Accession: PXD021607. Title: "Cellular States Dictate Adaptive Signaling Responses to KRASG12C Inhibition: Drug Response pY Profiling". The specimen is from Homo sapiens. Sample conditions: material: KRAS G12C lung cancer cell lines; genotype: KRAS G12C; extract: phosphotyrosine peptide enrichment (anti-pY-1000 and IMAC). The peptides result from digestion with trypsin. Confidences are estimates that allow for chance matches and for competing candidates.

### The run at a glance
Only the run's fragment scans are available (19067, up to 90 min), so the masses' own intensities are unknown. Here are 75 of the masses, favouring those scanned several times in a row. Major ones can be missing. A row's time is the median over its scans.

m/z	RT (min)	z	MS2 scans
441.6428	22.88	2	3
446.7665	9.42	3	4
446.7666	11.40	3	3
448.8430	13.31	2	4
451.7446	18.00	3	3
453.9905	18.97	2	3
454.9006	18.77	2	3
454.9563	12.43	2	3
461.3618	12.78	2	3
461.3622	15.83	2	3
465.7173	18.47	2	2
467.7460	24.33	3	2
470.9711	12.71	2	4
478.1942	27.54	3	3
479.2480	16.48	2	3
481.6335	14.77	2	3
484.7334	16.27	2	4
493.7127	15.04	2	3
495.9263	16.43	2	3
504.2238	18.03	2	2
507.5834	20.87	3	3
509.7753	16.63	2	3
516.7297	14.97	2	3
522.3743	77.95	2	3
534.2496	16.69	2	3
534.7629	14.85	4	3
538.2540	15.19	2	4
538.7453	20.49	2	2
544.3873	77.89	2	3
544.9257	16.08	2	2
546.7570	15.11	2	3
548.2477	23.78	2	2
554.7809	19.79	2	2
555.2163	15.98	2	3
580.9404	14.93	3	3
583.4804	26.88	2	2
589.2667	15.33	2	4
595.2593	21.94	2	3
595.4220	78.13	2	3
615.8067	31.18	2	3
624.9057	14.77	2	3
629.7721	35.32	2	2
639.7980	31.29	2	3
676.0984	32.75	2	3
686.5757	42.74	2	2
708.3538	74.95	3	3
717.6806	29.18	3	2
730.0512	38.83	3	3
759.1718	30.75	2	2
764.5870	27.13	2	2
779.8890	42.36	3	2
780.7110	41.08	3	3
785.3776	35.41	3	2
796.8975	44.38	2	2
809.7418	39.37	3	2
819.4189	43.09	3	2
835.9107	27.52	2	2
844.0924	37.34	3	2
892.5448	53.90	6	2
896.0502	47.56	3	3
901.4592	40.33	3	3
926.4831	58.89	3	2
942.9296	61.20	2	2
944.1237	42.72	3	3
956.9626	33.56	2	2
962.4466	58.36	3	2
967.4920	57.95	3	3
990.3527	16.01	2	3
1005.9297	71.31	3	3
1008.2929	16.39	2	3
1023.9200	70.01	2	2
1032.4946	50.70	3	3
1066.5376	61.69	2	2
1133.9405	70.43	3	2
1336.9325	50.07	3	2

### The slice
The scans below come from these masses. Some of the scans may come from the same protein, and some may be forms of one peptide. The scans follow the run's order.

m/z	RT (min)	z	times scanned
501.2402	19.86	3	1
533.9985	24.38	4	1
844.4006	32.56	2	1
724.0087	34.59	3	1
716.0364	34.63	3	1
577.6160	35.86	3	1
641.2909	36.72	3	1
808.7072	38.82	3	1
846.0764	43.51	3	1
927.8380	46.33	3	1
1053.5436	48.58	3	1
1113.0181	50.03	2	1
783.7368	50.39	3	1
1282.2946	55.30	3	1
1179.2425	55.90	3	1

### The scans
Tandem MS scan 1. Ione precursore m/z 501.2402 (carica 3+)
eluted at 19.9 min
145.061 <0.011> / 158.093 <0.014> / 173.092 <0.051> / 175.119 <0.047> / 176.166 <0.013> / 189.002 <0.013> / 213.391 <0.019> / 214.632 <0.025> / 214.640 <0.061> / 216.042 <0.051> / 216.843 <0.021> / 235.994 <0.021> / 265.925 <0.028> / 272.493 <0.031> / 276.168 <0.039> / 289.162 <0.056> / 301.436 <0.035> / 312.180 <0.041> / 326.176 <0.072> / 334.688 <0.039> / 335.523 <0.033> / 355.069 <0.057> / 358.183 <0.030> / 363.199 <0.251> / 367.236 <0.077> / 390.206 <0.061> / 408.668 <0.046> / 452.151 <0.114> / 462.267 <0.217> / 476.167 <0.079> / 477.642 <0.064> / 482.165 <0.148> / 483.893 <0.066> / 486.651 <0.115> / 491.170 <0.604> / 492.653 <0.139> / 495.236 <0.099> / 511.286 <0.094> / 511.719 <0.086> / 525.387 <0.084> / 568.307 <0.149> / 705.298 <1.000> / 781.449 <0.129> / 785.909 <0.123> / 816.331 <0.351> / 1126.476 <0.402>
Top candidate: [TMT6plex]-HGSGTQY[Phospho]VSTR
Confidence in the match: probable, 90%
Alternatives: [TMT6plex]-HGSGT[Phospho]QYVSTR, unlikely, 5%
These differ only in where the modification sits.
Protein: Protein ARK2N (ARK2N, Q96B23)
Annotation (top candidate): y1 +R = 175.119 | y2 +T = 276.168 | y3 +S = 363.199 | y4 +V = 462.267 | y5 +Y[Phospho] = 705.298 | b3 +[TMT6plex]-HGS = 511.286 | b4 +G = 568.307 | y1-17 = 158.093 | y6-17 = 816.331 | y6-17^2 = 408.668 | b5-18^2 = 326.176 | b6-18^2 = 390.206 | b7-18^2 = 511.719 | p-18^3 = 495.236 | int(GS) = 145.061 | Imm-Y(ph) = 216.042

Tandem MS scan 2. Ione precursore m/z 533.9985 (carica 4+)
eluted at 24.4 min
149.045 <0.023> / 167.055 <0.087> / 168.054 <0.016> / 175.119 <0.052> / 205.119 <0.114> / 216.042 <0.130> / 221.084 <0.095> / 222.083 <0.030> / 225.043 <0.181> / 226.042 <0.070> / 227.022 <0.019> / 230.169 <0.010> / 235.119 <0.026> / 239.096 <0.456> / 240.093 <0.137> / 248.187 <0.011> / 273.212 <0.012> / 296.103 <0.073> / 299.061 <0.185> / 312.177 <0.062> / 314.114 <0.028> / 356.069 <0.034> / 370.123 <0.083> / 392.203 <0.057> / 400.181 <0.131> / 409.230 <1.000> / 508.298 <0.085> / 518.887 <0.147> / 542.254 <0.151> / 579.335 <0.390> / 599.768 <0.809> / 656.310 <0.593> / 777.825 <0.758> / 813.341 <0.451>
Top candidate: [TMT6plex]-EDRGGHSDDLY[Phospho]AVPHR
Confidence in the match: confident, 99%
Protein: Centrosomal protein of 89 kDa (CEP89, Q96ST8)
Annotation: y1 +R = 175.119 | y2 +H = 312.177 | y3 +P = 409.230 | y3^2 = 205.119 | y4 +V = 508.298 | y5 +A = 579.335 | b8^2 = 542.254 | b9^2 +D = 599.768 | b9^3 = 400.181 | b10^2 +L = 656.310 | b11^2 +Y[Phospho] = 777.825 | b11^3 = 518.887 | b12^2 +A = 813.341 | y3-17 = 392.203 | int(PH) = 235.119 | Imm-Y(ph) = 216.042 | intact tag = 230.169

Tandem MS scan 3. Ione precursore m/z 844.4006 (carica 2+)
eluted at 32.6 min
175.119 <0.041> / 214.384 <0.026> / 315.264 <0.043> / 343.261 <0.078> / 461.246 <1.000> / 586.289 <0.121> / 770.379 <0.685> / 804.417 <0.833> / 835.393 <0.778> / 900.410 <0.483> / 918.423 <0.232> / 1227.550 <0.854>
Top candidate: [TMT6plex]-IY[Phospho]ASSSPPDTGQR
Confidence in the match: probable, 90%
Protein: 5'-AMP-activated protein kinase subunit gamma-2 (PRKAG2, Q9UGJ0)
Annotation: y1 +R = 175.119 | y4 +TGQ = 461.246 | y7 +PPD = 770.379 | b2 +[TMT6plex]-IY[Phospho] = 586.289 | b6 = 918.423 | b9 +PPD = 1227.550 | b6-18 = 900.410 | p-18^2 = 835.393

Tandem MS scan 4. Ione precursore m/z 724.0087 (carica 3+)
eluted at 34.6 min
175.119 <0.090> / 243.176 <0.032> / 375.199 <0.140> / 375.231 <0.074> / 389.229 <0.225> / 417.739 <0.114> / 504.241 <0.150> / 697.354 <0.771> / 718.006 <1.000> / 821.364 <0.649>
Top candidate: [TMT6plex]-VRYEGSY[Phospho]ALTSEEAER isolated at M+1
Confidence in the match: likely, 80%
Alternatives: [TMT6plex]-VRYEGS[Phospho]YALTSEEAER isolated at M+1, unlikely, 10%; other, unlikely, 10%
These differ only in where the modification sits.
Protein: Caveolae-associated protein 2 (CAVIN2, O95810)
Annotation (top candidate): y1 +R = 175.119 | y3 +AE = 375.199 | y4 +E = 504.241 | y7 +TSE = 821.364 | b2^2 +[TMT6plex]-VR = 243.176 | b4^2 +YE = 389.229 | b5^2 +G = 417.739

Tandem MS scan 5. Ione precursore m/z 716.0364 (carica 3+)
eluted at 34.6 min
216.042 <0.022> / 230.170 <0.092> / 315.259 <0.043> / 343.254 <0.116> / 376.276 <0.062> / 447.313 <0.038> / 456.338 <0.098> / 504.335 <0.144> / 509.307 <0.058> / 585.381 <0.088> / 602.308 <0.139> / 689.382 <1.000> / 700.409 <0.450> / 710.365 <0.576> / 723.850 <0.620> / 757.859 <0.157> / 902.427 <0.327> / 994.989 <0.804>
Top candidate: [TMT6plex]-LIEDNEY[Phospho]TARQGAK[TMT6plex]
Confidence in the match: confident, 98%
Protein: Tyrosine-protein kinase Yes (YES1, P07947) (or a close relative)
Annotation: y1 +K[TMT6plex] = 376.276 | y2 +A = 447.313 | y3 +G = 504.335 | y8^2 = 602.308 | y10^2 +NE = 723.850 | y13^2 +IED = 902.427 | b1 +[TMT6plex]-L = 343.254 | b2 +I = 456.338 | b3 +E = 585.381 | b4 +D = 700.409 | b10^2 = 757.859 | a1 = 315.259 | p-17^3 = 710.365 | Imm-Y(ph) = 216.042 | intact tag = 230.170

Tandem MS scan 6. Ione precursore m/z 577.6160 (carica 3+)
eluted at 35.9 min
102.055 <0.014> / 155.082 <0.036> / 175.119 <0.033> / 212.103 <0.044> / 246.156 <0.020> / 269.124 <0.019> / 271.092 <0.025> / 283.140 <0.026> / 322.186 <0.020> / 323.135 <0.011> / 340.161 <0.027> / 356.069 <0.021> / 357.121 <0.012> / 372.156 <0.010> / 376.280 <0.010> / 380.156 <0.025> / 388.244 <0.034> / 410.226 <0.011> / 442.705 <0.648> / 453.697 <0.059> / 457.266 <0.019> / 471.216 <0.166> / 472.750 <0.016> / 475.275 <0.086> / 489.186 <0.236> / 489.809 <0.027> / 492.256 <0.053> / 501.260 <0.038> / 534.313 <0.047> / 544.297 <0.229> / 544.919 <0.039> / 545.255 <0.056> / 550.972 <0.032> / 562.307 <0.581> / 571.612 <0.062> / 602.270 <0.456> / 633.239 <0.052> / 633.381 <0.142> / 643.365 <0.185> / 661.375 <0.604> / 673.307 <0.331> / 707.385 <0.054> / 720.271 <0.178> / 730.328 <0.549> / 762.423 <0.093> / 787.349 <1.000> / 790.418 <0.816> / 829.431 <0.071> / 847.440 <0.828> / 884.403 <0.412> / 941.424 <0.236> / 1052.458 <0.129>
Top candidate: [TMT6plex]-SASSVEGPGGALY[Phospho]AR
Confidence in the match: confident, 99%
Protein: Scavenger receptor class F member 2 (SCARF2, Q96GP6)
Annotation: y1 +R = 175.119 | y2 +A = 246.156 | y3 +Y[Phospho] = 489.186 | y4 +L = 602.270 | y5 +A = 673.307 | y6 +G = 730.328 | y7 +G = 787.349 | y8 +P = 884.403 | y8^2 = 442.705 | y9 +G = 941.424 | y9^2 = 471.216 | b2 +[TMT6plex]-SA = 388.244 | b3 +S = 475.275 | b4 +S = 562.307 | b5 +V = 661.375 | b6 +E = 790.418 | b7 +G = 847.440 | y10-18 = 1052.458 | b3-18 = 457.266 | b4-18 = 544.297 | b5-18 = 643.365 | b7-18 = 829.431 | a4 = 534.313 | a5 = 633.381 | a6 = 762.423 | p-18^3 = 571.612 | int(GP) = 155.082 | int(GPG) = 212.103 | int(GPGG) = 269.124 | int(PGGA) = 283.140 | int(LY[Phospho]) = 357.121 | Imm-E = 102.055

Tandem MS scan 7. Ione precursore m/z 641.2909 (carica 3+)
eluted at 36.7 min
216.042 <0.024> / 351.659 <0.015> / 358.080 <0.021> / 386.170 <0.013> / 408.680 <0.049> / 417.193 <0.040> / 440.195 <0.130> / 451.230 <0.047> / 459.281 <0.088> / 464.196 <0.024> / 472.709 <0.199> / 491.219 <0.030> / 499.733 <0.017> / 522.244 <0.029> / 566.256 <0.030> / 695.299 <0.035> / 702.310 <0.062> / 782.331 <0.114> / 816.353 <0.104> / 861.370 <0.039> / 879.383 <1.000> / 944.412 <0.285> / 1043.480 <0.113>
Top candidate: [TMT6plex]-TQY[Phospho]NQVPSEDFER
Confidence in the match: confident, 99%
Protein: Coxsackievirus and adenovirus receptor (CXADR, P78310)
Annotation: y3 +FER = 451.230 | y4 +D = 566.256 | y5 +E = 695.299 | y6 +S = 782.331 | y7 +P = 879.383 | y7^2 = 440.195 | b2 +[TMT6plex]-TQ = 459.281 | b3 +Y[Phospho] = 702.310 | b4 +N = 816.353 | b5 +Q = 944.412 | b6 +V = 1043.480 | y7-18 = 861.370 | int(Y[Phospho]N) = 358.080 | Imm-Y(ph) = 216.042

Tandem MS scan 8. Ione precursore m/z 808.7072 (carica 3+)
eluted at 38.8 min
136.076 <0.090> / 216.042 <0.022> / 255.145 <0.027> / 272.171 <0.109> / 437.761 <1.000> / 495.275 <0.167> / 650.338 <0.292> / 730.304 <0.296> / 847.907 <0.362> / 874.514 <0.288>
Top candidate: [TMT6plex]-AY[Phospho]ADSYYYEDGGMK[TMT6plex]PR
Confidence in the match: likely, 65%
Alternatives: [TMT6plex]-AYADSY[Phospho]YYEDGGMK[TMT6plex]PR, unlikely, 10%; [TMT6plex]-AYADSYY[Phospho]YEDGGMK[TMT6plex]PR, unlikely, 10%; other, unlikely, 15%
These differ only in where the modification sits.
Protein: Coiled-coil domain-containing protein 50 (CCDC50, Q8IVM0)
Annotation (top candidate): y2 +PR = 272.171 | y6 = 874.514 | y6^2 = 437.761 | y7^2 +D = 495.275 | y12^2 = 847.907 | b4 = 730.304 | y2-17 = 255.145 | Imm-Y = 136.076 | Imm-Y(ph) = 216.042

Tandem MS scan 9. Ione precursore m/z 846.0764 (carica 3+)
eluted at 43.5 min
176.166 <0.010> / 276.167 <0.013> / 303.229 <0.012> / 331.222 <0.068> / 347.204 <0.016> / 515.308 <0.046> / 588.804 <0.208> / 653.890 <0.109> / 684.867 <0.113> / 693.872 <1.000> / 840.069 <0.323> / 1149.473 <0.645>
Top candidate: [TMT6plex]-TPY[Phospho]EAYDPIGK[TMT6plex]Y[Phospho]ATATR isolated at M+1
Confidence in the match: possible, 60%
Alternatives: [TMT6plex]-TPYEAY[Phospho]DPIGK[TMT6plex]Y[Phospho]ATATR isolated at M+1, unlikely, 25%; other, unlikely, 15%
These differ only in where the modification sits.
Protein: Kin of IRRE-like protein 1 (KIRREL1, Q96J84)
Annotation (top candidate): y2 +TR = 276.167 | y3 +A = 347.204 | y8^2 = 588.804 | y10^2 +PI = 693.872 | b1 +[TMT6plex]-T = 331.222 | b7 = 1149.473 | y10-18^2 = 684.867 | p-17^3 = 840.069

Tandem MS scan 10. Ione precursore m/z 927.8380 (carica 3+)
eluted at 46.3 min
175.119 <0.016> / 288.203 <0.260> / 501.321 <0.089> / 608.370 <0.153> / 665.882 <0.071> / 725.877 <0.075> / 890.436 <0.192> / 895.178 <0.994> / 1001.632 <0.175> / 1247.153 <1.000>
Top candidate: [TMT6plex]-AIY[Phospho]SSFK[TMT6plex]DDVDLK[TMT6plex]QDLR isolated at M+1
Confidence in the match: probable, 90%
Protein: Kin of IRRE-like protein 1 (KIRREL1, Q96J84)
Annotation: y1 +R = 175.119 | y2 +L = 288.203 | y6 = 1001.632 | y6^2 = 501.321 | y8^2 +VD = 608.370 | y9^2 +D = 665.882 | b8^2 = 725.877 | b11^2 +DVD = 890.436 | b15^2 = 1247.153

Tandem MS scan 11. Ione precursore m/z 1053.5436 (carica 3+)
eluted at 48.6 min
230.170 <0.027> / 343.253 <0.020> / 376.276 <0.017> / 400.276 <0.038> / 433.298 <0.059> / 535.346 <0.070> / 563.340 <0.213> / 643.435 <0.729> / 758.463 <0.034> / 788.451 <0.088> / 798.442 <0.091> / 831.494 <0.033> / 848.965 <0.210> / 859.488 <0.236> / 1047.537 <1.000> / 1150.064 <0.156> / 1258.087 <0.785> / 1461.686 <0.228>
Top candidate: [TMT6plex]-LGYPQAPPSGLERTPYEAY[Phospho]DPIGK[TMT6plex] isolated at M+1
Confidence in the match: possible, 55%
Alternatives: [TMT6plex]-LGYPQAPPSGLERTPY[Phospho]EAYDPIGK[TMT6plex] isolated at M+1, unlikely, 35%
These differ only in where the modification sits.
Protein: Kin of IRRE-like protein 1 (KIRREL1, Q96J84)
Annotation (top candidate): y1 +K[TMT6plex] = 376.276 | y2 +G = 433.298 | y4 +PI = 643.435 | y5 +D = 758.463 | y10 = 1461.686 | y18^2 = 1150.064 | b1 +[TMT6plex]-L = 343.253 | b2 +G = 400.276 | b3 +Y = 563.340 | b5 +PQ = 788.451 | b6 +A = 859.488 | b13^2 = 798.442 | b14^2 +T = 848.965 | b20^2 = 1258.087 | a3 = 535.346 | a6 = 831.494 | p-17^3 = 1047.537 | intact tag = 230.170

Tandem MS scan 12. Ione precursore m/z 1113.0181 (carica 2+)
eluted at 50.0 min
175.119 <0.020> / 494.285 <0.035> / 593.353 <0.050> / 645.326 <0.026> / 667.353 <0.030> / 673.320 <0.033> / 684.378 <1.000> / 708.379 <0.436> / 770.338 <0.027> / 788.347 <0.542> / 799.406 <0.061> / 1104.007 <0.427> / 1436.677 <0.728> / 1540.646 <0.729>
Top candidate: [TMT6plex]-TY[Phospho]VDPFTYEDPNQAVR isolated at M+1
Confidence in the match: probable, 90%
Protein: Ephrin type-A receptor 4 (EPHA4, P54764)
Annotation: y1 +R = 175.119 | y6 = 684.378 | y7 +D = 799.406 | y12 = 1436.677 | b3 +[TMT6plex]-TY[Phospho]V = 673.320 | b4 +D = 788.347 | b10 = 1540.646 | y6-17 = 667.353 | b4-18 = 770.338 | a3 = 645.326 | p-17^2 = 1104.007

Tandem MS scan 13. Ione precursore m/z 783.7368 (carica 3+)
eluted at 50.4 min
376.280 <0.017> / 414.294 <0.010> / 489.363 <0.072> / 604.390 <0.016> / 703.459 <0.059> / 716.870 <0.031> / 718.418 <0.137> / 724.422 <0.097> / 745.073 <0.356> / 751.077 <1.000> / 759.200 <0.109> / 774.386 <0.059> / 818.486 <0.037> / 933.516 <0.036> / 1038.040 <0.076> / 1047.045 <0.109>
Top candidate: [TMT6plex]-AIY[Phospho]S[Phospho]SFK[TMT6plex]DDVDLK[TMT6plex] isolated at M+1
Confidence in the match: possible, 50%
Alternatives: [TMT6plex]-AIY[Phospho]SS[Phospho]FK[TMT6plex]DDVDLK[TMT6plex] isolated at M+1, possible, 40%
These differ only in where the modification sits.
Protein: Kin of IRRE-like protein 1 (KIRREL1, Q96J84)
Annotation (top candidate): y1 +K[TMT6plex] = 376.280 | y2 +L = 489.363 | y3 +D = 604.390 | y4 +V = 703.459 | y5 +D = 818.486 | y6 +D = 933.516 | b2 +[TMT6plex]-AI = 414.294 | b8-98^2 = 716.870 | b9-98^2 = 774.386

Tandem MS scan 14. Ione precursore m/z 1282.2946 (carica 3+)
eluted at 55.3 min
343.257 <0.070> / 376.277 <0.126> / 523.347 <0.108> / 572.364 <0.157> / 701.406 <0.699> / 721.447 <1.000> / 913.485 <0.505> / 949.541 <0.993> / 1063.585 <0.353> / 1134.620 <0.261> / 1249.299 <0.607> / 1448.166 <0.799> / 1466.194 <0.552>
Top candidate: [TMT6plex]-IGTAEPDY[Phospho]GALYEGRN[Deamidated]PGFYVEANPMPTFK[TMT6plex] isolated at M+1
Confidence in the match: unlikely, 35%
Alternatives: [TMT6plex]-IGTAEPDYGALYEGRNPGFY[Phospho]VEANPMPTFK[TMT6plex] isolated at M+2, unlikely, 15%; [TMT6plex]-IGTAEPDY[Phospho]GALYEGRNPGFYVEANPMPTFK[TMT6plex] isolated at M+2, unlikely, 15%; [TMT6plex]-IGTAEPDYGALY[Phospho]EGRNPGFYVEANPMPTFK[TMT6plex] isolated at M+2, unlikely, 15%
Protein: 1-phosphatidylinositol 4,5-bisphosphate phosphodiesterase gamma-1 (PLCG1, P19174)
Annotation (top candidate): y1 +K[TMT6plex] = 376.277 | y2 +F = 523.347 | y4 +PT = 721.447 | y6 +PM = 949.541 | y7 +N = 1063.585 | y8 +A = 1134.620 | y23^2 = 1466.194 | b1 +[TMT6plex]-I = 343.257 | b4 +GTA = 572.364 | b5 +E = 701.406 | b7 +PD = 913.485 | b24^2 = 1448.166 | p-98^3 = 1249.299

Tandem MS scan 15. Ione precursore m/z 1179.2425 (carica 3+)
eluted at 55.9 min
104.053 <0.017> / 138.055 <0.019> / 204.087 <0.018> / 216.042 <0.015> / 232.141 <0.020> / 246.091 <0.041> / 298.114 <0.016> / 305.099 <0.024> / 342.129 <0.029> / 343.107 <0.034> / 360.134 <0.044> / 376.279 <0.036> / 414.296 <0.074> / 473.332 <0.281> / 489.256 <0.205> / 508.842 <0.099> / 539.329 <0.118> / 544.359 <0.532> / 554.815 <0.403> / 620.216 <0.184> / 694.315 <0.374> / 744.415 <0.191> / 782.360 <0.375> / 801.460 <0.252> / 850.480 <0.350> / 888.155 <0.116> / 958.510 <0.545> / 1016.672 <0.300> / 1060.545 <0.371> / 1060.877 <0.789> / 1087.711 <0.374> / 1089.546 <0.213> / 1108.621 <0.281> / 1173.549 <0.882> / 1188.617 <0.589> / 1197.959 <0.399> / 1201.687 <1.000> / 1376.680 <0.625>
Top candidate: [TMT6plex]-SGDAAIVDMVPGK[TMT6plex]PMC[Carbamidomethyl]VESFSDY[Phospho]PPLGR isolated at M+2
Confidence in the match: probable, 90%
Protein: Elongation factor 1-alpha 1 (EEF1A1, P68104) (or a close relative)
Annotation: y2 +GR = 232.141 | y5 +PPL = 539.329 | y6 +Y[Phospho] = 782.360 | y18^2 = 1173.549 | b3 +[TMT6plex]-SGD = 489.256 | b6 +AAI = 744.415 | b8 +VD = 958.510 | b9 +M = 1089.546 | b10 +V = 1188.617 | b13^2 +PGK[TMT6plex] = 850.480 | b22^2 = 1376.680 | Imm-M = 104.053 | Imm-Y(ph) = 216.042

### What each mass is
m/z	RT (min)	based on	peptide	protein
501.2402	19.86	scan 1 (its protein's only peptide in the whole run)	[TMT6plex]-HGSGTQY[Phospho]VSTR (site uncertain)	ARK2N (rests on one peptide)
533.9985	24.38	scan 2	[TMT6plex]-EDRGGHSDDLY[Phospho]AVPHR	CEP89
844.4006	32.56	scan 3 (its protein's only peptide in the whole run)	[TMT6plex]-IY[Phospho]ASSSPPDTGQR	PRKAG2 (rests on one peptide)
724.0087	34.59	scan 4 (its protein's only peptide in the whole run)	[TMT6plex]-VRYEGSY[Phospho]ALTSEEAER isolated at M+1 (site uncertain)	CAVIN2 (rests on one peptide)
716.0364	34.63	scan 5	[TMT6plex]-LIEDNEY[Phospho]TARQGAK[TMT6plex]	YES1 (or a close relative)
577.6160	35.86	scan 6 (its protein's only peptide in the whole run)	[TMT6plex]-SASSVEGPGGALY[Phospho]AR	SCARF2 (rests on one peptide)
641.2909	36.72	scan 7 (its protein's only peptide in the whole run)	[TMT6plex]-TQY[Phospho]NQVPSEDFER	CXADR (rests on one peptide)
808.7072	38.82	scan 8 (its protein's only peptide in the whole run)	[TMT6plex]-AY[Phospho]ADSYYYEDGGMK[TMT6plex]PR (site uncertain)	CCDC50 (rests on one peptide)
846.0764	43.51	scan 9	[TMT6plex]-TPY[Phospho]EAYDPIGK[TMT6plex]Y[Phospho]ATATR isolated at M+1 (site uncertain)	KIRREL1
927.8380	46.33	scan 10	[TMT6plex]-AIY[Phospho]SSFK[TMT6plex]DDVDLK[TMT6plex]QDLR isolated at M+1	KIRREL1
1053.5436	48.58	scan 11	[TMT6plex]-LGYPQAPPSGLERTPYEAY[Phospho]DPIGK[TMT6plex] isolated at M+1 (site uncertain)	KIRREL1
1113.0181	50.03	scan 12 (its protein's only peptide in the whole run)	[TMT6plex]-TY[Phospho]VDPFTYEDPNQAVR isolated at M+1	EPHA4 (rests on one peptide)
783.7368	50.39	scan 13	[TMT6plex]-AIY[Phospho]S[Phospho]SFK[TMT6plex]DDVDLK[TMT6plex] isolated at M+1 (site uncertain)	KIRREL1
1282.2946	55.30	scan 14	[TMT6plex]-IGTAEPDY[Phospho]GALYEGRN[Deamidated]PGFYVEANPMPTFK[TMT6plex] isolated at M+1 (modification uncertain)	PLCG1
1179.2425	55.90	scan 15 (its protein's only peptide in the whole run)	[TMT6plex]-SGDAAIVDMVPGK[TMT6plex]PMC[Carbamidomethyl]VESFSDY[Phospho]PPLGR isolated at M+2	EEF1A1 (or a close relative) (rests on one peptide)

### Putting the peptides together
- Scans 9, 10, 11 and 13: 4 peptides of Kin of IRRE-like protein 1 (KIRREL1, Q96J84). These scans cover residues 570-586 and 706-735 of its 757 residues.